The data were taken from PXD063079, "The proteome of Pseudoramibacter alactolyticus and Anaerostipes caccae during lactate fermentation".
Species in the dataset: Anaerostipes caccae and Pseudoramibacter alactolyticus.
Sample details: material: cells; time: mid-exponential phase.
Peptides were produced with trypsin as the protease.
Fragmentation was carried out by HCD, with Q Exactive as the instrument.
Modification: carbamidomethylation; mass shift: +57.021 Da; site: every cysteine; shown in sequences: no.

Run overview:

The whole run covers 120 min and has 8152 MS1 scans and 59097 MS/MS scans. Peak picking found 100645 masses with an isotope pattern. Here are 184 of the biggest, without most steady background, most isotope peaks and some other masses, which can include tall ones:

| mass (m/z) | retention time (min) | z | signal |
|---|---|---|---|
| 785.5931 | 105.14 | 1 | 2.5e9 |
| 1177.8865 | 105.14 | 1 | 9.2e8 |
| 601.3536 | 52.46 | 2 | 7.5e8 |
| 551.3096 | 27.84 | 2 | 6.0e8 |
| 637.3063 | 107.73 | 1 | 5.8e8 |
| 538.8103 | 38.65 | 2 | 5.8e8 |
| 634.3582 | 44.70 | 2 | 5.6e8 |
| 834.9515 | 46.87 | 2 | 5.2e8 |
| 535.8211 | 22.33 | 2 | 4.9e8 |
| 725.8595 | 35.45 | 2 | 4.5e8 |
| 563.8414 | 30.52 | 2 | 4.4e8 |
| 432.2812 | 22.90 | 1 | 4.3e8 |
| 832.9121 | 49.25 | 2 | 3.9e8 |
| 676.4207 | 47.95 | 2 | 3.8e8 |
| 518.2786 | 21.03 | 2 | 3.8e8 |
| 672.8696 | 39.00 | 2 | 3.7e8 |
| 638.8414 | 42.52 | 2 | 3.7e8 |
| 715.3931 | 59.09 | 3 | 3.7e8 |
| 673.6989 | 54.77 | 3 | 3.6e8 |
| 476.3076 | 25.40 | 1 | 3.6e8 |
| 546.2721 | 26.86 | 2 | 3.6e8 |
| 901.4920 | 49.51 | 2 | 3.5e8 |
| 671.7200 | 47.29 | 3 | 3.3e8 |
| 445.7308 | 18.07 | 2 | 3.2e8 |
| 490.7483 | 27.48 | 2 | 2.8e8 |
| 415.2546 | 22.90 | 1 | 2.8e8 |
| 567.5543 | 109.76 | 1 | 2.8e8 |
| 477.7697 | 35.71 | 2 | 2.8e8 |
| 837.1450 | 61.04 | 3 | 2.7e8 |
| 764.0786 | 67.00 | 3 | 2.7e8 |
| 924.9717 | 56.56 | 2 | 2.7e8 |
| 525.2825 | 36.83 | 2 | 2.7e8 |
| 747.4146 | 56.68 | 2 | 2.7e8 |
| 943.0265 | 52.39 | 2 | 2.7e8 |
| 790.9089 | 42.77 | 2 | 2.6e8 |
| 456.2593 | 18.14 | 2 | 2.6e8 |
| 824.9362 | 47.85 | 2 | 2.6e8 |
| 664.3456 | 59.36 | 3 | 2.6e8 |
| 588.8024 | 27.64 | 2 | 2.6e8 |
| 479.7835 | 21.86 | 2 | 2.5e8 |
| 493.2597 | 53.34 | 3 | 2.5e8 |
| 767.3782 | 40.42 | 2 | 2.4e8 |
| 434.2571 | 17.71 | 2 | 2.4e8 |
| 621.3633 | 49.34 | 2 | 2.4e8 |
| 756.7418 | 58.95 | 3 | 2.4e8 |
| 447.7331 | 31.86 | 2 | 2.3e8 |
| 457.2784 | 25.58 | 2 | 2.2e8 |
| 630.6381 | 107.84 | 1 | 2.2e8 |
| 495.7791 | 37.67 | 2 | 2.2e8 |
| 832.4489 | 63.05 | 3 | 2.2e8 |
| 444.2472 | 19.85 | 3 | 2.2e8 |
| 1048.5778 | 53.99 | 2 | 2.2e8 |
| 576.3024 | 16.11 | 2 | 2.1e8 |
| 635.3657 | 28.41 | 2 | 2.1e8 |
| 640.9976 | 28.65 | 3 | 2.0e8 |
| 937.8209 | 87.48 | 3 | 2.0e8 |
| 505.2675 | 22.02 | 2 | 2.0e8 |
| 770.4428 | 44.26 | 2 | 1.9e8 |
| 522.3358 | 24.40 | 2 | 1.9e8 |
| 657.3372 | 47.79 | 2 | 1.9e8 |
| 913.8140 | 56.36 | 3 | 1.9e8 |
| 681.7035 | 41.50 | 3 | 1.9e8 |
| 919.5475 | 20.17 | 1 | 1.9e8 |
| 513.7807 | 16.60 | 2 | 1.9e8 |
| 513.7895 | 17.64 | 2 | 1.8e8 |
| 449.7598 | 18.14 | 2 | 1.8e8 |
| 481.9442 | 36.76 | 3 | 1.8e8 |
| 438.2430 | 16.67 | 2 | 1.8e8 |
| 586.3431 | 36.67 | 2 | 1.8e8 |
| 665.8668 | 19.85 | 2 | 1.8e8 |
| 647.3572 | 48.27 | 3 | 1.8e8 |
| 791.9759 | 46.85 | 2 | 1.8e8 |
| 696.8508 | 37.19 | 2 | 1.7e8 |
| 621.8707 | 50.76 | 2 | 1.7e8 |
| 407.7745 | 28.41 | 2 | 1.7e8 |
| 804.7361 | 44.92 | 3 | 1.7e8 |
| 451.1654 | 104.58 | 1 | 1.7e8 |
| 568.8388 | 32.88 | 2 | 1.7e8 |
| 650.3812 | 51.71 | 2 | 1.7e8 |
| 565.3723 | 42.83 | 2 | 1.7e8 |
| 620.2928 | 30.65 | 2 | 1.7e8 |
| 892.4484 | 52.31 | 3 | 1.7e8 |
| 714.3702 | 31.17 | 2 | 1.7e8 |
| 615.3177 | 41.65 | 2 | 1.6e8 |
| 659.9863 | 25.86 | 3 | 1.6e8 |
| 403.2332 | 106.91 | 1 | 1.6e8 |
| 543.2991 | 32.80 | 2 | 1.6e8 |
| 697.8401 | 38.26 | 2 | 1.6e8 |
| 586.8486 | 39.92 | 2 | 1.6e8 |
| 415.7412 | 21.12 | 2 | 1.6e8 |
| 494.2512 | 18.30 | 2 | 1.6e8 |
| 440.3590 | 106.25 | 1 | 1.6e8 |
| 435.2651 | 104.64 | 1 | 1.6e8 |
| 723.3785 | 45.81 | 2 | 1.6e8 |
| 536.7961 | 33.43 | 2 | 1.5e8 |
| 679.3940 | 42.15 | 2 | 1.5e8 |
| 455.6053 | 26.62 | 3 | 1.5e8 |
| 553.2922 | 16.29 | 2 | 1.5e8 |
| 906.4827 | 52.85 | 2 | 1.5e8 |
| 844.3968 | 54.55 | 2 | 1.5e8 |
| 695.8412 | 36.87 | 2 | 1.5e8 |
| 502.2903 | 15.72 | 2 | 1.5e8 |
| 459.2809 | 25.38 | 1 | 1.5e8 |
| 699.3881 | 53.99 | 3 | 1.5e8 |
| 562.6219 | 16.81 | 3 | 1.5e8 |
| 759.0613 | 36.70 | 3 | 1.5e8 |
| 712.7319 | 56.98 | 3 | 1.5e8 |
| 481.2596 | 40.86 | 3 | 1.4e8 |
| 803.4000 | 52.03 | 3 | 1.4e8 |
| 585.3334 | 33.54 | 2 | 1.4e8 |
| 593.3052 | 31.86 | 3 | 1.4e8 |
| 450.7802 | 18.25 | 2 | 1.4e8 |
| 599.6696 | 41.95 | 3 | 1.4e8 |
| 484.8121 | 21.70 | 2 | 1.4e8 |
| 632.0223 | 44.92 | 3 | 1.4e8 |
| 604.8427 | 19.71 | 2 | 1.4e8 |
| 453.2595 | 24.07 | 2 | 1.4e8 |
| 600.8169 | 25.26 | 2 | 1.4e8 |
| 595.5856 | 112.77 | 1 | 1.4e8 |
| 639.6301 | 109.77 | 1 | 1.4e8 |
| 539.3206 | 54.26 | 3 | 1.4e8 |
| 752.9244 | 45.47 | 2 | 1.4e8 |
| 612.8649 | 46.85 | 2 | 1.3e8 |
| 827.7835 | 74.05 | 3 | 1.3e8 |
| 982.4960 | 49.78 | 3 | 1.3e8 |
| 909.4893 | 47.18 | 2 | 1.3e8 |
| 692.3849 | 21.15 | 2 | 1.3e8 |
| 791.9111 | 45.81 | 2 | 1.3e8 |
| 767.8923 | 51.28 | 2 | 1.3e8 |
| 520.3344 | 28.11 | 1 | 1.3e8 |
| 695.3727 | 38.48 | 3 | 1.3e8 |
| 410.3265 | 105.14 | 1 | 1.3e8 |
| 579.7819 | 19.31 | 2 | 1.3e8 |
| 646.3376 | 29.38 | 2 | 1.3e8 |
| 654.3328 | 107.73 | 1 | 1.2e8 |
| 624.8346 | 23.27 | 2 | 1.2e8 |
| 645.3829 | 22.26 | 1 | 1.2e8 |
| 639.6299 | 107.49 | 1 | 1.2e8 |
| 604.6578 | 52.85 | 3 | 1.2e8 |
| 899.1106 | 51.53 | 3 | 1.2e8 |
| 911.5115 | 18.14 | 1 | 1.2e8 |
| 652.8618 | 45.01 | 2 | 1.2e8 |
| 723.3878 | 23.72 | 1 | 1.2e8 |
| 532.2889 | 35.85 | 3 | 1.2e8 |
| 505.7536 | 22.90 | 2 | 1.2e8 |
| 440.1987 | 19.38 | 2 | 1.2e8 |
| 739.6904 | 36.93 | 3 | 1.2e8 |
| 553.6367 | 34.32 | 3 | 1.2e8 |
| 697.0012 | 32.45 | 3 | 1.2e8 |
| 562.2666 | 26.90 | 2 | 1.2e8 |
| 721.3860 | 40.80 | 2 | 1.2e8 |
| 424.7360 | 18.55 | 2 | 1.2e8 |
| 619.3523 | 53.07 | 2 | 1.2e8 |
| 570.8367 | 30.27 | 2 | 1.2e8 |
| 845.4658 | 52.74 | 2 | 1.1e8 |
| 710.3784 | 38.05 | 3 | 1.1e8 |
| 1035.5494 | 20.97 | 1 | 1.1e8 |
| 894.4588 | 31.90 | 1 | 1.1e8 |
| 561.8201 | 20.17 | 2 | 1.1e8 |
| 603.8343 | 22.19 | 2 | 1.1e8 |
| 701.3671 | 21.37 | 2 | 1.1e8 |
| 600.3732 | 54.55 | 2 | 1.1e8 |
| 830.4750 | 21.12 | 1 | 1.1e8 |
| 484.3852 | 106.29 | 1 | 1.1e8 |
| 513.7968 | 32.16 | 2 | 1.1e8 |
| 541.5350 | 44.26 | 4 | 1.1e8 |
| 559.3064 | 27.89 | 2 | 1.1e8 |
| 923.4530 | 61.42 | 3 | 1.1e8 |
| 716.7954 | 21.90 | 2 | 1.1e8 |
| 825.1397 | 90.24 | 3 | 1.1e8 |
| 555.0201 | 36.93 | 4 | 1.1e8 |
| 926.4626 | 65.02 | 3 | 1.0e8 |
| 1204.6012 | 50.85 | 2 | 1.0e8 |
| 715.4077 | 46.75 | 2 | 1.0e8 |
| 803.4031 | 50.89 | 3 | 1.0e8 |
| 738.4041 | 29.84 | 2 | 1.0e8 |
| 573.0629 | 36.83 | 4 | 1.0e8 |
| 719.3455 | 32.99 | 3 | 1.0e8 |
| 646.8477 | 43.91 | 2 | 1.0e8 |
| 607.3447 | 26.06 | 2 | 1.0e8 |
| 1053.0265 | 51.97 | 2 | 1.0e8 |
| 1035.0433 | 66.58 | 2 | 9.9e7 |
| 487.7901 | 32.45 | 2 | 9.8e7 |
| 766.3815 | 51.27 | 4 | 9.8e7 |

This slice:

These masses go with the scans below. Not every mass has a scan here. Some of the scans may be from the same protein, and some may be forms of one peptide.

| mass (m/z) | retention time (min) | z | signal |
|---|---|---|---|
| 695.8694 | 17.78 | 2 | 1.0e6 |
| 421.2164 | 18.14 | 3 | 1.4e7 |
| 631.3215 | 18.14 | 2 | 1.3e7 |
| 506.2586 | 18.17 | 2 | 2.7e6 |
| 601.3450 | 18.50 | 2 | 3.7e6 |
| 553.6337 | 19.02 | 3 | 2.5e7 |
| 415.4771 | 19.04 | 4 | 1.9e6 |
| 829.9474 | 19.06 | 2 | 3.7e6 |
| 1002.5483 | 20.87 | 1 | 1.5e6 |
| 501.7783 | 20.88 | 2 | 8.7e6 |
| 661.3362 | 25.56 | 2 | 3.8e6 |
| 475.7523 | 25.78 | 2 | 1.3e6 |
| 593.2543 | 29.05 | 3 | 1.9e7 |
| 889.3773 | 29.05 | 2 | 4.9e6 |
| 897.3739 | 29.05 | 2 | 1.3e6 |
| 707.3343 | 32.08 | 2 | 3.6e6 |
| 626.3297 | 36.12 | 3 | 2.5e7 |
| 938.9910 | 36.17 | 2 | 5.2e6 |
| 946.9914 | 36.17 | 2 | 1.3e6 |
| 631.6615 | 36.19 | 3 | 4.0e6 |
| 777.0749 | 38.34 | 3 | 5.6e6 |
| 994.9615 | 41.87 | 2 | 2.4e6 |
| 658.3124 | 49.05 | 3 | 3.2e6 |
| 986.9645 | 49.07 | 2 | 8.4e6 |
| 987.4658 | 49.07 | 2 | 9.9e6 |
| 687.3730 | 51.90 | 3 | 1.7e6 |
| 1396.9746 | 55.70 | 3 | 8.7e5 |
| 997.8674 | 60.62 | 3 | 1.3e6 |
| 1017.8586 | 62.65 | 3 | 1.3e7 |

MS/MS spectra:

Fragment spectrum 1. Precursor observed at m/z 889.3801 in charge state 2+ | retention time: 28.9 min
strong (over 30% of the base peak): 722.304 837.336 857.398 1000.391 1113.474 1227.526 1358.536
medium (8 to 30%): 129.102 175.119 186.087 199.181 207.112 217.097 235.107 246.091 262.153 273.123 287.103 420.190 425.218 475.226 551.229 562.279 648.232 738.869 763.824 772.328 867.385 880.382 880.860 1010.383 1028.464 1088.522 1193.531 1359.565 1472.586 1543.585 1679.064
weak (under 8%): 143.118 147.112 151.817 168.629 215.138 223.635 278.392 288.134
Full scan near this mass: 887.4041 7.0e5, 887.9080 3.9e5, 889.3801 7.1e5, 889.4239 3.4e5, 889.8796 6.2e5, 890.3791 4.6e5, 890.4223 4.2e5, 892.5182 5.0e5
Peak labels:
- y1, 175.119
- y2, 262.153
- y3, 425.218
- y4, 562.279
- y5, 722.304
- y6, 837.336
- y7, 1000.391
- y8, 1113.474
- y9, 1227.526
- y10, 1358.536
- y11, 1472.586
- y12 2+, 772.328
- b2, 235.107
- b4, 420.190
- b5, 551.229
- y12-NH3 2+, 763.824
- b2-H2O, 217.097
- b3-H2O, 288.134
- b6-NH3, 648.232
- a2, 207.112
- p-H2O 2+, 880.382
- p-NH3 2+, 880.860
- internal AN, 186.087
- internal NM, 246.091
Candidate sequences:
1. FSANMNLYDCHYSR (confidence 99%)

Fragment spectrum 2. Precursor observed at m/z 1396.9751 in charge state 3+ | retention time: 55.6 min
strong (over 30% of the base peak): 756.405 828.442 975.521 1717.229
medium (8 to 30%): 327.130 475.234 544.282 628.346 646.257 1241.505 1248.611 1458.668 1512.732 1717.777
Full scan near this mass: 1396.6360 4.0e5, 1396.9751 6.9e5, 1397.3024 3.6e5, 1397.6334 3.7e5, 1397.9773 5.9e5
Peak labels:
- y7, 828.442
- y8, 975.521
- y10, 1248.611
- y12, 1512.732
- b4, 475.234
- b7, 756.405
- internal PND, 327.130
Candidate sequences:
1. FAQQPAIP(+15.99)GQMESPGYSYQYCGGAATYCIFPNDIIEK as its M+1 isotope (confidence 25%)
2. FAQQPAIPGQMESP(+15.99)GYSYQYCGGAATYCIFPNDIIEK as its M+1 isotope (confidence 20%)
3. FAQQPAIPGQM(+15.99)ESPGYSYQYCGGAATYCIFPNDIIEK as its M+1 isotope (confidence 10%)
Positional isomers that this scan does not fully resolve.

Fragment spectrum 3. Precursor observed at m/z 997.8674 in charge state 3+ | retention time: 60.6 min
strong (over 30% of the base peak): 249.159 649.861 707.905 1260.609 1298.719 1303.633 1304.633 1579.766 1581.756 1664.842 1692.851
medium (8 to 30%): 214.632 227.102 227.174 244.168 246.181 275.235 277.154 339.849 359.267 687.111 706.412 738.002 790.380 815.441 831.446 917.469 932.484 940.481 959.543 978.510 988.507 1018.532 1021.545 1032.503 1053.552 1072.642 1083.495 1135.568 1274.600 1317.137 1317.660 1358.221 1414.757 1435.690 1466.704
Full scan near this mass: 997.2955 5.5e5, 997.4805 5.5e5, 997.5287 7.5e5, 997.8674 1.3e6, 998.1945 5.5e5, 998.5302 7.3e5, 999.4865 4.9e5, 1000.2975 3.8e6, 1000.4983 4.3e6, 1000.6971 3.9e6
Peak labels:
- y2, 246.181
- y3, 359.267
- y7, 831.446
- y8, 959.543
- y9, 1072.642
- y11, 1298.719
- y11 2+, 649.861
- y12 2+, 706.412
- b2, 277.154
- b8, 932.484
- b11, 1303.633
- b13, 1579.766
- b13 2+, 790.380
- b14, 1692.851
- y17-NH3 2+, 1021.545
- a2, 249.159
- internal PE, 227.102
- internal IL, 227.174
- b11 isotope, 1304.633
Candidate sequences:
1. LYGVDDIRLEEFELPEIKDDEILVK as its M+1 isotope (confidence 90%)

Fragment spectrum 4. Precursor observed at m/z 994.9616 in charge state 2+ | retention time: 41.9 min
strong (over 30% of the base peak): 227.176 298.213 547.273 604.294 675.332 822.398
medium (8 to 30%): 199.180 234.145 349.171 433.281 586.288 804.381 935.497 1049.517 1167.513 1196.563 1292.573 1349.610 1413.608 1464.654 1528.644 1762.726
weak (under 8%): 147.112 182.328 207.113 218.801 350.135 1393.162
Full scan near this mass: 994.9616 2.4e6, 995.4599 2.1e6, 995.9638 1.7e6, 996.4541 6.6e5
Peak labels:
- y1, 147.112
- y2, 234.145
- y3, 349.171
- y5, 547.273
- y6, 604.294
- y7, 675.332
- y8, 822.398
- y10, 1049.517
- y11, 1196.563
- y13, 1413.608
- y14, 1528.644
- y16, 1762.726
- b2, 227.176
- b3, 298.213
- b10, 1167.513
- y6-H2O, 586.288
- y8-H2O, 804.381
- y13-CH4SO, 1349.610
- a2, 199.180
- internal AYD, 350.135
Candidate sequences:
1. LLAYDGCM(+15.99)NLFAGPTDSK (confidence 99%)

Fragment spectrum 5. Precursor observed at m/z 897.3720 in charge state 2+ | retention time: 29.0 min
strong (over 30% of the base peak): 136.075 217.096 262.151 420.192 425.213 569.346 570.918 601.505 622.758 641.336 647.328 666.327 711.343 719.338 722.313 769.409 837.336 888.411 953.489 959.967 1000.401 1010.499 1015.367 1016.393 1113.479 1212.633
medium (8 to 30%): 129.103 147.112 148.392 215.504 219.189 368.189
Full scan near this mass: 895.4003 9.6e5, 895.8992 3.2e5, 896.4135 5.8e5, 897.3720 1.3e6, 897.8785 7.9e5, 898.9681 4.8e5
Against scan 1, the neutral mass is about 15.98 Da heavier. Shared peaks include that scan's b4, y2, y3, y5, y6, y7 and y8.
Peak labels:
- y2, 262.151
- y3, 425.213
- y5, 722.313
- y6, 837.336
- y7, 1000.401
- y8, 1113.479
- b4, 420.192
- b2-H2O, 217.096
- Y immonium, 136.075
Candidate sequences:
1. FSANM(+15.99)NLYDCHYSR (confidence 99%)

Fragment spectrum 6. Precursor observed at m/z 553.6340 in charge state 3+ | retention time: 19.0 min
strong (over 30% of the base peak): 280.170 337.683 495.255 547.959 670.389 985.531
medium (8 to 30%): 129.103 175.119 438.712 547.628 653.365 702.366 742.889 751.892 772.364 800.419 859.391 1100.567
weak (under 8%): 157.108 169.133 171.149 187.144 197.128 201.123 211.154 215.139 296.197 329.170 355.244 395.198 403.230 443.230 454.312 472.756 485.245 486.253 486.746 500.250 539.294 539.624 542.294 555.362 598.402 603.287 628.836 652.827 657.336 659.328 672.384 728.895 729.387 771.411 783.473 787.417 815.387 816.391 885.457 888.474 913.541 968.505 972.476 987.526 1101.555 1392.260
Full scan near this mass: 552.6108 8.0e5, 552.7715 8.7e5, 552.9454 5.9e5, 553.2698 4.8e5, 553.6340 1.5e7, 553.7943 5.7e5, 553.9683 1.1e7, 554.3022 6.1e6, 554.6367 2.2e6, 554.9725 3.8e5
Peak labels:
- y1, 175.119
- y3, 403.230
- y4 2+, 280.170
- y5 2+, 337.683
- y6 2+, 395.198
- y7 2+, 438.712
- y8 2+, 495.255
- y10 2+, 603.287
- y11 2+, 652.827
- y12 2+, 702.366
- y13 2+, 751.892
- b3, 355.244
- b4, 454.312
- b5, 555.362
- b6, 670.389
- b7, 783.473
- b9, 985.531
- b10, 1100.567
- b11 2+, 628.836
- b13 2+, 742.889
- y1-H2O, 157.108
- y5-NH3, 657.336
- y5-NH3 2+, 329.170
- y6-NH3, 772.364
- y7-NH3, 859.391
- y8-NH3, 972.476
- y8-H2O 2+, 486.253
- y8-NH3 2+, 486.746
- b6-NH3, 653.365
- b9-NH3, 968.505
- p-H2O 3+, 547.628
- p-NH3 3+, 547.959
- internal VT, 201.123
- internal DRVE, 500.250
Candidate sequences:
1. RVVVTDISDDRVER (confidence 99%)

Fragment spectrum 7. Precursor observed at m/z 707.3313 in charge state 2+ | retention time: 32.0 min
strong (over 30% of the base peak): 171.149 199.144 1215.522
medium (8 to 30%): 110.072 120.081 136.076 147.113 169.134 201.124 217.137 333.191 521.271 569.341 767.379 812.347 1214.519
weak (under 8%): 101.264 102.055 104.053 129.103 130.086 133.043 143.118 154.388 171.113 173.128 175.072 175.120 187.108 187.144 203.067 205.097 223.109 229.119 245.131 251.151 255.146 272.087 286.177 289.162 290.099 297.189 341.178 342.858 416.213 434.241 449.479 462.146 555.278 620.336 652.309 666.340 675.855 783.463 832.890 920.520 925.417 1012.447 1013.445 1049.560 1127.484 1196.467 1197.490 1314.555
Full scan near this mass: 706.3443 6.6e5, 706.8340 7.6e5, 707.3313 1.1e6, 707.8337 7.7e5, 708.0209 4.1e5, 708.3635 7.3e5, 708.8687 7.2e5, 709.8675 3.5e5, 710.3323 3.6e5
Peak labels:
- y1, 147.113
- y2, 333.191
- y3, 434.241
- y4, 521.271
- y5, 652.309
- y6, 812.347
- y7, 925.417
- y8, 1012.447
- y9, 1127.484
- y10, 1214.519
- b2, 199.144
- b3, 286.177
- y1-H2O, 129.103
- y1-NH3, 130.086
- y10-NH3, 1197.490
- a2, 171.149
- internal SI-CO, 173.128
- internal SD-CO, 175.072
- internal VS, 187.108
- internal SI, 201.124
- internal SD, 203.067
- internal SDS-H2O, 272.087
- internal SDS, 290.099
- M immonium, 104.053
- C(cam) immonium, 133.043
- y8 isotope, 1013.445
- y10 isotope, 1215.522
Candidate sequences:
1. VVSDSICMSTWK as its M+1 isotope (confidence 99%)

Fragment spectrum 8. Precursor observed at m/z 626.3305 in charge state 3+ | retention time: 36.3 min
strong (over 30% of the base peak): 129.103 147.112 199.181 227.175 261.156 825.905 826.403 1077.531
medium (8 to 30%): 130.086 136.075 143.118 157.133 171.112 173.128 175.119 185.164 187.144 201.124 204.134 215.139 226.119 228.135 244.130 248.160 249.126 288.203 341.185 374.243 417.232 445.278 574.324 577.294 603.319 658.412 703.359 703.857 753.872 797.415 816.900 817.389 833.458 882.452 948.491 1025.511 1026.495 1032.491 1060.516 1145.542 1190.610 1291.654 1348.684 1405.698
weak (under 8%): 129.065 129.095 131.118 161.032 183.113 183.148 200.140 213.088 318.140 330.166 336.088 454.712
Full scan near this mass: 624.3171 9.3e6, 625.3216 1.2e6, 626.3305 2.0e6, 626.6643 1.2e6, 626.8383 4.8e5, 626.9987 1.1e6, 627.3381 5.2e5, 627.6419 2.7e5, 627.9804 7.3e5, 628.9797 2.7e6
Peak labels:
- y1, 147.112
- y2, 261.156
- y3, 374.243
- y4, 445.278
- y5, 574.324
- y7, 833.458
- y7 2+, 417.232
- y8, 948.491
- y9, 1077.531
- y10, 1190.610
- y11, 1291.654
- y12, 1348.684
- y13, 1405.698
- y13 2+, 703.359
- y14 2+, 753.872
- y16 2+, 825.905
- y17 2+, 882.452
- b2, 227.175
- y1-H2O, 129.103
- y1-NH3, 130.086
- y2-NH3, 244.130
- y9-NH3, 1060.516
- y16-H2O 2+, 816.900
- y16-NH3 2+, 817.389
- b11-H2O, 1026.495
- a2, 199.181
- internal LG-CO, 143.118
- internal LG, 171.112
- internal TI-CO, 187.144
- internal IN-CO, 200.140
- internal TI, 215.139
- internal IN, 228.135
- y16 2+ isotope, 826.403
Candidate sequences:
1. ILGSTGGTIEDMKEAINK (confidence 99%)

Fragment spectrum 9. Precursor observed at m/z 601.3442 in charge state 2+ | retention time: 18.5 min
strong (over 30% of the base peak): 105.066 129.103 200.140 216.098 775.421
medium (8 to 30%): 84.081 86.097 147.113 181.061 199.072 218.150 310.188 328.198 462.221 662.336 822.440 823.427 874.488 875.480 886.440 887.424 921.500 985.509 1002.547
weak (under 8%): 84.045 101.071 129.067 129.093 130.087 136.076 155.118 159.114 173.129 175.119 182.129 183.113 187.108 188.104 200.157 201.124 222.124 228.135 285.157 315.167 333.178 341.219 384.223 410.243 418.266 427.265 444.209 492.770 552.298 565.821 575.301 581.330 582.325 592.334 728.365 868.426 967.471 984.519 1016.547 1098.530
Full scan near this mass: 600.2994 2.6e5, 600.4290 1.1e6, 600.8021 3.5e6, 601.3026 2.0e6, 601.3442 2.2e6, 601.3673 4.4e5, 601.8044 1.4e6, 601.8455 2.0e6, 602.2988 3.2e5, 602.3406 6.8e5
Peak labels:
- y1, 147.113
- y2, 218.150
- y3, 333.178
- y4, 462.221
- y5, 575.301
- y6, 662.336
- y7, 775.421
- y8, 874.488
- y9, 1002.547
- y10 2+, 565.821
- b2, 200.140
- b3, 328.198
- b4, 427.265
- b9 2+, 492.770
- y1-H2O, 129.103
- y1-NH3, 130.087
- y2-NH3, 201.124
- y3-H2O, 315.167
- y4-H2O, 444.209
- y9-NH3, 985.509
- b2-H2O, 182.129
- b2-NH3, 183.113
- b3-H2O, 310.188
- b4-NH3, 410.243
- p-H2O 2+, 592.334
- internal QV, 228.135
- internal QVI, 341.219
- E-H2O immonium, 84.045
- K-NH3 immonium, 84.081
- L/I immonium, 86.097
- Q immonium, 101.071
Candidate sequences:
1. AKQVISIEDAK (confidence 99%)
Likely co-fragmented peptide: SQVGTM(+15.99)YGTLK [z=2] - b2 216.098, y4 418.266, y5 581.330, y6 728.365, y8 886.440

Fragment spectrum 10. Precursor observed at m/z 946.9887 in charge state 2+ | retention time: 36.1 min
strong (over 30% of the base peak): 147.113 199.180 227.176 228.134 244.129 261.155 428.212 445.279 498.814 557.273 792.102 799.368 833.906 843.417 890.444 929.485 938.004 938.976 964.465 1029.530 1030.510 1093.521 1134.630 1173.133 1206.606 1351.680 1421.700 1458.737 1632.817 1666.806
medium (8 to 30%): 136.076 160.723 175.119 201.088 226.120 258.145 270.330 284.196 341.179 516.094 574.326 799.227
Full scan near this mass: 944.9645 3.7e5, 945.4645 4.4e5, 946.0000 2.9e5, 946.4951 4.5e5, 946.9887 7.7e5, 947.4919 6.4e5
Compared with scan 8, this peptide measures about 15.99 Da heavier. Shared peaks include that scan's b2, y1, y2, y4 and y5. Shifted by that mass, divided by the ion's charge: scan 8's y8 to 964.465, y9 to 1093.521, y10 to 1206.606, y13 to 1421.700, y16 2+ to 833.906.
Peak labels:
- y1, 147.113
- y2, 261.155
- y4, 445.279
- y5, 574.326
- y8, 964.465
- y9, 1093.521
- y10, 1206.606
- y13, 1421.700
- y16, 1666.806
- y16 2+, 833.906
- y17 2+, 890.444
- b2, 227.176
- b3, 284.196
- b10, 929.485
- b16, 1632.817
- y2-NH3, 244.129
- y14-CH4SO, 1458.737
- a2, 199.180
- internal EA, 201.088
- internal IN, 228.134
- internal KE, 258.145
- internal EAIN, 428.212
Candidate sequences:
1. ILGSTGGTIEDM(+15.99)KEAINK (confidence 99%)

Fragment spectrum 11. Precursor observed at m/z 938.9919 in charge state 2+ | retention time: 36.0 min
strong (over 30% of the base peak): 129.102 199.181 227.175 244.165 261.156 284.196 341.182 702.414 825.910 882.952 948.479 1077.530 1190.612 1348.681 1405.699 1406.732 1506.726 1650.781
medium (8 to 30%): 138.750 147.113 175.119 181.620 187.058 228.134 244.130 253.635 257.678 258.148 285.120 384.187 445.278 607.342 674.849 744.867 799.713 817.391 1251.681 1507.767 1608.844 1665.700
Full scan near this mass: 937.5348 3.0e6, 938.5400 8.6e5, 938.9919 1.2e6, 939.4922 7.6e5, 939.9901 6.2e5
The same neutral mass as scan 8, at another charge and at about the same time. The peaks in common include that scan's y2, y4, y8, y9, y10, y12, y13 and y16 2+.
Peak labels:
- y1, 147.113
- y2, 261.156
- y4, 445.278
- y6, 702.414
- y8, 948.479
- y9, 1077.530
- y10, 1190.612
- y12, 1348.681
- y12 2+, 674.849
- y13, 1405.699
- y14, 1506.726
- y16, 1650.781
- y16 2+, 825.910
- b2, 227.175
- b3, 284.196
- y1-H2O, 129.102
- y2-NH3, 244.130
- y14-H2O 2+, 744.867
- y16-NH3 2+, 817.391
- a2, 199.181
- internal IN, 228.134
Candidate sequences:
1. ILGSTGGTIEDMKEAINK (confidence 99%)

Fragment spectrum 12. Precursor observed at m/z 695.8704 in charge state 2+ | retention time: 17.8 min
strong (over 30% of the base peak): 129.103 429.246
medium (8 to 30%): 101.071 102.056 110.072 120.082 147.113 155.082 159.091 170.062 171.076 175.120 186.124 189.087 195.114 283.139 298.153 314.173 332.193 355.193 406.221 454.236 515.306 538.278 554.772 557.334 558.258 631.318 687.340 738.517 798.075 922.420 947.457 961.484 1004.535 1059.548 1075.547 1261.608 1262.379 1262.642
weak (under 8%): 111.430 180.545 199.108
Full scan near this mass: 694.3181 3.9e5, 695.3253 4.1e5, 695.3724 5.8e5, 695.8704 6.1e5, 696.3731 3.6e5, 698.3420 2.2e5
Peak labels:
- y1, 147.113
- y3, 332.193
- y4, 429.246
- y5, 557.334
- y9, 1075.547
- y9 2+, 538.278
- y10, 1261.608
- y10 2+, 631.318
- b4, 558.258
- b7, 961.484
- y1-H2O, 129.103
- b2-NH3, 298.153
- internal PGQ, 283.139
- Q immonium, 101.071
- F immonium, 120.082
- W immonium, 159.091
Candidate sequences:
1. KWQDQFKPGQK as its M+1 isotope (confidence 99%)

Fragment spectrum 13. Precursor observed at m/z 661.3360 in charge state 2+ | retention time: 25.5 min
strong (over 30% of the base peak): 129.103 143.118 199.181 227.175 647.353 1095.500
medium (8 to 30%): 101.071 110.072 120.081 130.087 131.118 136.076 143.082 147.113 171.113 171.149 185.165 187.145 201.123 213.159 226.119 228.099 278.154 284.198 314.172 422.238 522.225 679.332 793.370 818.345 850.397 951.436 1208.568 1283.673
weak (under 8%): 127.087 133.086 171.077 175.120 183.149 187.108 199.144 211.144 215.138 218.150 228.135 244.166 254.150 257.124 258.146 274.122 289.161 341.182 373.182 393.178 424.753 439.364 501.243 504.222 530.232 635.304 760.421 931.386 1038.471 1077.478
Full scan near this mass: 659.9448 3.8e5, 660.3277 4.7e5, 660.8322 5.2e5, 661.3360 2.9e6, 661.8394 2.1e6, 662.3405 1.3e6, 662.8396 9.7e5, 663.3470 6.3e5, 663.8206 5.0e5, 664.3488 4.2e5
Relative to scan 11, the neutral mass is about 555.31 Da lighter. Shared peaks include scan 11's b2, b3 and y1. Shifted by that mass: scan 11's y8 to 393.178 (y3 here), y9 to 522.225 (y4 here), y10 to 635.304 (y5 here), y12 to 793.370 (y7 here), y13 to 850.397 (y8 here).
Peak labels:
- y1, 147.113
- y2, 278.154
- y3, 393.178
- y4, 522.225
- y5, 635.304
- y7, 793.370
- y8, 850.397
- y9, 951.436
- y10, 1038.471
- y11, 1095.500
- y12, 1208.568
- b2, 227.175
- b3, 284.198
- y1-H2O, 129.103
- y1-NH3, 130.087
- y4-H2O, 504.222
- y11-H2O, 1077.478
- a2, 199.181
- internal LG-CO, 143.118
- internal LG, 171.113
- internal TI-CO, 187.145
- internal TI, 215.138
- internal LGS, 258.146
Candidate sequences:
1. ILGSTGGTIEDMK (confidence 99%)

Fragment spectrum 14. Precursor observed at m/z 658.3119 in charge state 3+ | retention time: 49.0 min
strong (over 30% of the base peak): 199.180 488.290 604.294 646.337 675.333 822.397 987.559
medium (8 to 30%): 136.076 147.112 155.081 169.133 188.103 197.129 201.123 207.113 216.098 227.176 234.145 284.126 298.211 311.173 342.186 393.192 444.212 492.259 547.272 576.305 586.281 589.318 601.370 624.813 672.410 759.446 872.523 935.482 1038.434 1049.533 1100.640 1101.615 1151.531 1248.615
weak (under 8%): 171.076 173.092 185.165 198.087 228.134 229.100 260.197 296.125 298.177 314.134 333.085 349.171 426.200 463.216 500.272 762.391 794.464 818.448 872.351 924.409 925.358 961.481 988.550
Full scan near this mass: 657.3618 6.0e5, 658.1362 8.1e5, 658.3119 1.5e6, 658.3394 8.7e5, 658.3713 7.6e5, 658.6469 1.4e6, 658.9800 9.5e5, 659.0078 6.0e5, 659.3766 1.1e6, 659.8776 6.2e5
Relative to scan 4, the neutral mass is about 15.99 Da lighter. Shared peaks include scan 4's y1, y2, y3, y5, y6, y7, y8 and y10. Shifted by that mass: that scan's b10 to 1151.531.
Peak labels:
- y1, 147.112
- y2, 234.145
- y3, 349.171
- y5, 547.272
- y6, 604.294
- y7, 675.333
- y8, 822.397
- y9, 935.482
- y10, 1049.533
- b2, 227.176
- b3, 298.211
- b5, 576.305
- b8, 924.409
- b9, 1038.434
- b10, 1151.531
- y6-H2O, 586.281
- a2, 199.180
- internal GP, 155.081
- internal NL, 228.134
- internal PTD-H2O, 296.125
- internal PTD, 314.134
- internal DGC, 333.085
- internal LAYD, 463.216
- Y immonium, 136.076
Candidate sequences:
1. LLAYDGCMNLFAGPTDSK (confidence 99%)

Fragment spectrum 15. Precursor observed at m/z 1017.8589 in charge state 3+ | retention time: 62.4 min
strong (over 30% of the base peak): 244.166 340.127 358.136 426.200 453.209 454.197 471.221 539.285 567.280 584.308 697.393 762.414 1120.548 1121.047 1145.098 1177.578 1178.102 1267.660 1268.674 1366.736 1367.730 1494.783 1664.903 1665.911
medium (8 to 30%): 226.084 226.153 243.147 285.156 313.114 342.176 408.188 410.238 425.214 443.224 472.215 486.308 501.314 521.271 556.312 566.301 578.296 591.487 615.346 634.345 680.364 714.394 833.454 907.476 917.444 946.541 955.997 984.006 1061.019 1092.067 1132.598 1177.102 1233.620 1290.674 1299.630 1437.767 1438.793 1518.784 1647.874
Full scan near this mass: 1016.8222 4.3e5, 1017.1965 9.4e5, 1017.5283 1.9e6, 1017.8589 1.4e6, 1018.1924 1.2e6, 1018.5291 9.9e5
Peak labels:
- y2, 244.166
- y4, 486.308
- y5, 615.346
- y6, 762.414
- y7, 833.454
- y8, 946.541
- y11, 1267.660
- y11 2+, 634.345
- y12, 1366.736
- y13, 1437.767
- y14, 1494.783
- y16, 1664.903
- y22 2+, 1120.548
- y23 2+, 1177.102
- y24 2+, 1233.620
- b4, 358.136
- b5, 471.221
- b6, 584.308
- b7, 697.393
- y16-NH3, 1647.874
- y23-CH4SO 2+, 1145.098
- b3-H2O, 226.084
- b4-H2O, 340.127
- b5-H2O, 453.209
- b5-NH3, 454.197
- b6-H2O, 566.301
- b6-NH3, 567.280
- b7-NH3, 680.364
- b10-NH3, 907.476
- a5, 443.224
- a6, 556.312
- internal NK, 243.147
- internal GNI, 285.156
- internal GGNI, 342.176
- y22 2+ isotope, 1121.047
- y11 isotope, 1268.674
- y12 isotope, 1367.730
- y16 isotope, 1665.911
Candidate sequences:
1. EGGNILILGGCGPM(+15.99)GLGAVSYALAFENKPK as its M+2 isotope (confidence 85%)
2. EGGNILILGGCGP(+15.99)MGLGAVSYALAFENKPK as its M+2 isotope (confidence 10%)
Positional isomers that this scan does not fully resolve.

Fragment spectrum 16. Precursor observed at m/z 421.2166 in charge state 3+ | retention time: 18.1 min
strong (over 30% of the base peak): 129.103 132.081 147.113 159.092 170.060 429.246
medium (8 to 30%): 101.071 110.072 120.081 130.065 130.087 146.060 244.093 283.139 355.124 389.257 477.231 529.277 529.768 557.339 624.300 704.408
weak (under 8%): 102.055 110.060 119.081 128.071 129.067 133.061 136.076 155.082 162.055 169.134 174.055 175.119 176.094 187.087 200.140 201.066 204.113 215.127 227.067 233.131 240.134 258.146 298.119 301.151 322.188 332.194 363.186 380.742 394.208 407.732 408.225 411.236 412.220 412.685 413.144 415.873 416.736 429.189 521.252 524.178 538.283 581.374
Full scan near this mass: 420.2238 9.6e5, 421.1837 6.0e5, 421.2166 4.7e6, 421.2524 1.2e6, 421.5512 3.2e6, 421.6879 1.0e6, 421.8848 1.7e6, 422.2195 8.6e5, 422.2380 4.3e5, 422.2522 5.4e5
Peak labels:
- y1, 147.113
- y3, 332.194
- y4, 429.246
- y4 2+, 215.127
- y5, 557.339
- y6, 704.408
- y7 2+, 416.736
- y9 2+, 538.283
- y1-H2O, 129.103
- y1-NH3, 130.087
- y2-NH3, 258.146
- y4-H2O, 411.236
- y4-NH3, 412.220
- y7-NH3 2+, 408.225
- y9-H2O 2+, 529.277
- y9-NH3 2+, 529.768
- b2-NH3, 298.119
- b3-NH3, 413.144
- internal PGQ, 283.139
- Q immonium, 101.071
- F immonium, 120.081
- W immonium, 159.092
Candidate sequences:
1. WQDQFKPGQK (confidence 99%)

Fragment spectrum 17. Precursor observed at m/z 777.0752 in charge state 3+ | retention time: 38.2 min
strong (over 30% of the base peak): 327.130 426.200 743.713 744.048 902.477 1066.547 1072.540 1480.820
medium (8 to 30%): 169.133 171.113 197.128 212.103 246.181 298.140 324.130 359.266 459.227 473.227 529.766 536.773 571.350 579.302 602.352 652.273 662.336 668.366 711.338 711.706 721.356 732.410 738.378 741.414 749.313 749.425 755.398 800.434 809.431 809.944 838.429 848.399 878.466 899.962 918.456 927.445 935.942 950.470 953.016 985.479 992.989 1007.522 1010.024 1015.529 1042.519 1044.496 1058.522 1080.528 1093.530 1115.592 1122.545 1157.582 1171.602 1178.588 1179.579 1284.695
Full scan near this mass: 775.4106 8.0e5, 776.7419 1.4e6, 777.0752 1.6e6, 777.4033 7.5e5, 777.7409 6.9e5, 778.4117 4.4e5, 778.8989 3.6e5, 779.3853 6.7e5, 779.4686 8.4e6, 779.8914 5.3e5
Peak labels:
- y2, 246.181
- y3, 359.266
- y6, 602.352
- y7, 749.425
- y8, 878.466
- y9, 1015.529
- y10, 1072.540
- y10 2+, 536.773
- y11, 1171.602
- y12, 1284.695
- y14, 1480.820
- y15 2+, 809.431
- y17 2+, 902.477
- y20 2+, 1066.547
- y21 3+, 743.713
- b2, 197.128
- b4, 426.200
- b7, 711.338
- b8, 848.399
- b9 2+, 473.227
- b10, 1044.496
- b11, 1157.582
- b11 2+, 579.302
- b19 2+, 985.479
- y14-NH3 2+, 732.410
- y15-H2O 2+, 800.434
- b9-H2O, 927.445
- a2, 169.133
- internal VA, 171.113
- internal PN, 212.103
- internal ADH, 324.130
- internal PND, 327.130
- y21 3+ isotope, 744.048
Candidate sequences:
1. VPNDVADHPVLVGHEFAGDIVK as its M+1 isotope (confidence 99%)

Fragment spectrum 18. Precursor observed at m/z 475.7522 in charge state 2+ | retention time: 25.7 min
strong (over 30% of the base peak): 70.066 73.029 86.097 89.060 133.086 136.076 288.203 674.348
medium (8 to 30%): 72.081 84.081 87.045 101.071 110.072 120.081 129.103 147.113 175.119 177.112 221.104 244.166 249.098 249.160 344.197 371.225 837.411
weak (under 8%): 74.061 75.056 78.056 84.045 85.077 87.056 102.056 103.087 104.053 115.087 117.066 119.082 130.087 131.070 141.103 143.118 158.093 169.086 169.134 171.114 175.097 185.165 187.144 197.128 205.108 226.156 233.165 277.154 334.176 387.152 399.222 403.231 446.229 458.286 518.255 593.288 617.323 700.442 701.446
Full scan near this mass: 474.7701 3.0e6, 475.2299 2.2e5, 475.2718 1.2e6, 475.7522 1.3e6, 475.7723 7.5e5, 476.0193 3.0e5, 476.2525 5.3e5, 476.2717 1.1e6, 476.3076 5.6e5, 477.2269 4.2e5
Peak labels:
- y1, 175.119
- y2, 288.203
- y3, 403.231
- y4, 518.255
- y5, 617.323
- y6, 674.348
- y7, 837.411
- b2, 277.154
- b3, 334.176
- y1-NH3, 158.093
- a2, 249.160
- internal GVDD, 387.152
- V immonium, 72.081
- L/I immonium, 86.097
- Y immonium, 136.076
Candidate sequences:
1. LYGVDDIR (confidence 99%)

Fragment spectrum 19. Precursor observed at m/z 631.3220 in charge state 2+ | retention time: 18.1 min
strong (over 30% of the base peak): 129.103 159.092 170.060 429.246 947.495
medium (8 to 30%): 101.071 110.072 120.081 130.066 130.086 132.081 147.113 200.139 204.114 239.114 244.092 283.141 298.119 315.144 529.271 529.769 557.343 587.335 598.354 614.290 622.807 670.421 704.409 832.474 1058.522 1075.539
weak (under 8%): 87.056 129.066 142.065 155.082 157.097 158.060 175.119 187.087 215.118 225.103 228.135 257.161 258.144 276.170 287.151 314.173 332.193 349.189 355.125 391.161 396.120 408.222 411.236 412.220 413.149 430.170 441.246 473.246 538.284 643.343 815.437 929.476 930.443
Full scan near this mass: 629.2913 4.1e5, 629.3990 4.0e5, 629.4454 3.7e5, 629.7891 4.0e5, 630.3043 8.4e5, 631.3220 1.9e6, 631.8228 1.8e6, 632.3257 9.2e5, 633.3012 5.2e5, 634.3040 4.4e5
Same neutral mass as scan 16, at another charge and at about the same time. Recurring here: that scan's y1, y3, y4, y5, y6 and y9 2+.
Peak labels:
- y1, 147.113
- y3, 332.193
- y4, 429.246
- y5, 557.343
- y6, 704.409
- y7, 832.474
- y8, 947.495
- y9, 1075.539
- y9 2+, 538.284
- b2, 315.144
- b3, 430.170
- b7, 930.443
- y1-H2O, 129.103
- y1-NH3, 130.086
- y2-H2O, 257.161
- y2-NH3, 258.144
- y4-H2O, 411.236
- y4-NH3, 412.220
- y7-NH3, 815.437
- y7-NH3 2+, 408.222
- y8-H2O, 929.476
- y9-NH3, 1058.522
- y9-H2O 2+, 529.271
- y9-NH3 2+, 529.769
- b2-NH3, 298.119
- b3-NH3, 413.149
- a2, 287.151
- p-NH3 2+, 622.807
- internal PG, 155.082
- internal QD, 244.092
- internal FK, 276.170
- internal PGQ, 283.141
- internal DQF, 391.161
- Q immonium, 101.071
- F immonium, 120.081
- W immonium, 159.092
Candidate sequences:
1. WQDQFKPGQK (confidence 99%)

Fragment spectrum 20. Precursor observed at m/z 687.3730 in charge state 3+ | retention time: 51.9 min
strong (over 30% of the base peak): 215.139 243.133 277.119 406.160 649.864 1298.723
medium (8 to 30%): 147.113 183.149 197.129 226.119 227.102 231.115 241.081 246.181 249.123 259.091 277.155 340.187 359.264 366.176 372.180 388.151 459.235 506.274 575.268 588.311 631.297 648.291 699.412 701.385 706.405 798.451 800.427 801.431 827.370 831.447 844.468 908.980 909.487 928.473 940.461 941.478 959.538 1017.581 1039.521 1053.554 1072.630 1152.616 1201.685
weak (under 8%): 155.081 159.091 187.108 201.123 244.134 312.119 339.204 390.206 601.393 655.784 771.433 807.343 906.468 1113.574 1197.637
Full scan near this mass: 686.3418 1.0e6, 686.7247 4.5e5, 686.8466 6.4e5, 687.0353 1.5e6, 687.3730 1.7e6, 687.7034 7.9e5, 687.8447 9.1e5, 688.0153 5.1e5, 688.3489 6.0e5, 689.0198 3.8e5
Peak labels:
- y1, 147.113
- y2, 246.181
- y3, 359.264
- y5, 601.393
- y7, 831.447
- y8, 959.538
- y9, 1072.630
- y10, 1201.685
- y11, 1298.723
- y11 2+, 649.864
- y12 2+, 706.405
- y14 2+, 844.468
- y15 2+, 908.980
- b2, 243.133
- b3, 372.180
- b5, 648.291
- a2, 215.139
- internal PE, 227.102
- internal EE-H2O, 241.081
- internal EF-CO, 249.123
- internal EE, 259.091
- internal EF, 277.119
- internal ELP, 340.187
- internal EEF-H2O, 388.151
- internal EEF, 406.160
- y15 2+ isotope, 909.487
Candidate sequences:
1. LEEFELPEIKDDEILVK as its M+1 isotope (confidence 99%)

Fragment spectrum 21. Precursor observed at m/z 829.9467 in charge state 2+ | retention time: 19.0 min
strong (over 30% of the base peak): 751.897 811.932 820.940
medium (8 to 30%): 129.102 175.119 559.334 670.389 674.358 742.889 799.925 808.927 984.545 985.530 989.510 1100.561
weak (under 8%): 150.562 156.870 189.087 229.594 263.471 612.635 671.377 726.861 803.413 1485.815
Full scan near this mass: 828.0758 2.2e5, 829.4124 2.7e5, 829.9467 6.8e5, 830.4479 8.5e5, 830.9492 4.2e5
Same neutral mass as scan 6, at another charge and at about the same time. Recurring here: scan 6's b6, b9, b10, b13 2+, y1 and y13 2+.
Peak labels:
- y1, 175.119
- y4, 559.334
- y5, 674.358
- y8, 989.510
- y13 2+, 751.897
- b6, 670.389
- b9, 985.530
- b10, 1100.561
- b13 2+, 742.889
- p-H2O 2+, 820.940
Candidate sequences:
1. RVVVTDISDDRVER (confidence 90%)

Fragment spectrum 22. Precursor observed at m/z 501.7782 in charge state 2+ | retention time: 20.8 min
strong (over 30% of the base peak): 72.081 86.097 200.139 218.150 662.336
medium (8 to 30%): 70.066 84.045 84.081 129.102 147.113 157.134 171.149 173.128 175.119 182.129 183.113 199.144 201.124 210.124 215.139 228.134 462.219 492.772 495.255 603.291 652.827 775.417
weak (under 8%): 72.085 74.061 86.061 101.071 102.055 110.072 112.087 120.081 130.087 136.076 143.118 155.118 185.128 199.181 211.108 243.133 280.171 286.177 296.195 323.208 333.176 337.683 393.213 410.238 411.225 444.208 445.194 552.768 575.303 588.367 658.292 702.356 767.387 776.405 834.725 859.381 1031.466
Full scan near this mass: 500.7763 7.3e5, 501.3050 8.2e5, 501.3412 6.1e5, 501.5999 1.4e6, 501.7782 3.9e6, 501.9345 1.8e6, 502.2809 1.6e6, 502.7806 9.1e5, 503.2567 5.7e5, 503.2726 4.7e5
Relative to scan 9, the neutral mass is about 199.13 Da lighter. Recurring here: scan 9's y1, y2, y3, y4, y5, y6 and y7. Moved by the same mass: that scan's b4 to 228.134 (b2 here).
Peak labels:
- y1, 147.113
- y2, 218.150
- y3, 333.176
- y4, 462.219
- y5, 575.303
- y6, 662.336
- y7, 775.417
- b2, 228.134
- y1-H2O, 129.102
- y1-NH3, 130.087
- y2-NH3, 201.124
- y4-H2O, 444.208
- y4-NH3, 445.194
- b2-H2O, 210.124
- b2-NH3, 211.108
- b3-H2O, 323.208
- b4-H2O, 410.238
- b4-NH3, 411.225
- b7-H2O, 767.387
- a1, 101.071
- a2, 200.139
- p-H2O 2+, 492.772
- internal IE-CO, 215.139
- internal IE, 243.133
- V immonium, 72.081
- E-H2O immonium, 84.045
- K-NH3 immonium, 84.081
- L/I immonium, 86.097
- E immonium, 102.055
Candidate sequences:
1. QVISIEDAK (confidence 99%)

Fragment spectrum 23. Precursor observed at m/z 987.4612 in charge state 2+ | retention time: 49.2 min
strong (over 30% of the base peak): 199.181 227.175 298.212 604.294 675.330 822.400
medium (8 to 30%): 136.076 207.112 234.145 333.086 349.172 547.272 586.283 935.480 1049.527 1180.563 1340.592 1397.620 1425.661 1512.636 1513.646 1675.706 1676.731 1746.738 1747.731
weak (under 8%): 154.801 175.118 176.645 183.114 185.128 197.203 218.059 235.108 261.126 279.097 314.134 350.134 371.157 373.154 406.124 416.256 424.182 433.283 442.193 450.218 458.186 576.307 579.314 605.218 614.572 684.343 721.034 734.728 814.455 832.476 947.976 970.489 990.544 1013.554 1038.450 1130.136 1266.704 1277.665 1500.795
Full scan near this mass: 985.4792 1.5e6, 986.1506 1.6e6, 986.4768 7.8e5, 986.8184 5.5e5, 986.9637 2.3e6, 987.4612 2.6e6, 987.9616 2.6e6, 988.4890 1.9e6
Peak labels:
- y2, 234.145
- y3, 349.172
- y4, 450.218
- y5, 547.272
- y6, 604.294
- y7, 675.330
- y8, 822.400
- y9, 935.480
- y10, 1049.527
- y11, 1180.563
- y12, 1340.592
- y13, 1397.620
- y14, 1512.636
- y15, 1675.706
- y16, 1746.738
- b2, 227.175
- b3, 298.212
- b5, 576.307
- y6-H2O, 586.283
- a2, 199.181
- internal LA, 185.128
- internal AY-CO, 207.112
- internal GC, 218.059
- internal AY, 235.108
- internal YD, 279.097
- internal PTD, 314.134
- internal DGC, 333.086
- internal AYD, 350.134
- internal GPTD, 371.157
- internal CMN, 406.124
- Y immonium, 136.076
- y14 isotope, 1513.646
- y16 isotope, 1747.731
Candidate sequences:
1. LLAYDGCMNLFAGPTDSK as its M+1 isotope (confidence 99%)

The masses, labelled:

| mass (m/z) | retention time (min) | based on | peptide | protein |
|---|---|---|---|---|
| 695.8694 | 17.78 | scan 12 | KWQDQFKPGQK as its M+1 isotope | GroES-like protein (B0MBE0) |
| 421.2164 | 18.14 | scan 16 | WQDQFKPGQK | GroES-like protein (B0MBE0) |
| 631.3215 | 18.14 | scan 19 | WQDQFKPGQK | GroES-like protein (B0MBE0) |
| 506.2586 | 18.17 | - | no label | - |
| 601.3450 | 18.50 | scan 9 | AKQVISIEDAK | GroES-like protein (B0MBE0) |
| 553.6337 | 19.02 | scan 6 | RVVVTDISDDRVER | GroES-like protein (B0MBE0) |
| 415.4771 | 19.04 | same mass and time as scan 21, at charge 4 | RVVVTDISDDRVER | GroES-like protein (B0MBE0) |
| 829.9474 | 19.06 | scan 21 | RVVVTDISDDRVER | GroES-like protein (B0MBE0) |
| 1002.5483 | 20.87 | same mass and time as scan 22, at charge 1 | QVISIEDAK | GroES-like protein (B0MBE0) |
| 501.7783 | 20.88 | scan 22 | QVISIEDAK | GroES-like protein (B0MBE0) |
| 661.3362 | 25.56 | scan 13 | ILGSTGGTIEDMK | GroES-like protein (B0MBE0) |
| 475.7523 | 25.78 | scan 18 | LYGVDDIR | GroES-like protein (B0MBE0) |
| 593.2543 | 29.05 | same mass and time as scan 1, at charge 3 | FSANMNLYDCHYSR | GroES-like protein (B0MBE0) |
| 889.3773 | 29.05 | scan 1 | FSANMNLYDCHYSR | GroES-like protein (B0MBE0) |
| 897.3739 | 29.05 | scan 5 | FSANM(+15.99)NLYDCHYSR | GroES-like protein (B0MBE0) |
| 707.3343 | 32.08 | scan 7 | VVSDSICMSTWK as its M+1 isotope | GroES-like protein (B0MBE0) |
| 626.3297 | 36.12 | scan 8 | ILGSTGGTIEDMKEAINK | GroES-like protein (B0MBE0) |
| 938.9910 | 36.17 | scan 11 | ILGSTGGTIEDMKEAINK | GroES-like protein (B0MBE0) |
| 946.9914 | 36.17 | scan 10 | ILGSTGGTIEDM(+15.99)KEAINK | GroES-like protein (B0MBE0) |
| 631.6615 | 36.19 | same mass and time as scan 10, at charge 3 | ILGSTGGTIEDM(+15.99)KEAINK | GroES-like protein (B0MBE0) |
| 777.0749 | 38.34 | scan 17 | VPNDVADHPVLVGHEFAGDIVK as its M+1 isotope | GroES-like protein (B0MBE0) |
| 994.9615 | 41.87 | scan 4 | LLAYDGCM(+15.99)NLFAGPTDSK | GroES-like protein (B0MBE0) |
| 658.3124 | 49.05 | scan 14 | LLAYDGCMNLFAGPTDSK | GroES-like protein (B0MBE0) |
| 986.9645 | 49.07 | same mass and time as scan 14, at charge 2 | LLAYDGCMNLFAGPTDSK | GroES-like protein (B0MBE0) |
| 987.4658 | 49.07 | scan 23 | LLAYDGCMNLFAGPTDSK as its M+1 isotope | GroES-like protein (B0MBE0) |
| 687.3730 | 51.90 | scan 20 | LEEFELPEIKDDEILVK as its M+1 isotope | GroES-like protein (B0MBE0) |
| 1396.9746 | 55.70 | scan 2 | FAQQPAIP(+15.99)GQMESPGYSYQYCGGAATYCIFPNDIIEK as its M+1 isotope (only a guess) | GroES-like protein (B0MBE0), if the peptide is right |
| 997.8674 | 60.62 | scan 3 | LYGVDDIRLEEFELPEIKDDEILVK as its M+1 isotope | GroES-like protein (B0MBE0) |
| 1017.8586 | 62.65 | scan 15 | EGGNILILGGCGPM(+15.99)GLGAVSYALAFENKPK as its M+2 isotope (site uncertain) | GroES-like protein (B0MBE0) |

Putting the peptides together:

- Scans 1, 3, 4, 5, 6, 7, 8, 9, 10, 11, 12, 13, 14, 15, 16, 17, 18, 19, 20, 21, 22 and 23: 15 peptides of GroES-like protein (ANACAC_00867, B0MBE0, Anaerostipes caccae). These scans cover residues 19-55, 66-87, 91-101, 184-238, 287-318 and 321-338 of its 428 residues. Scan 2 may belong here too.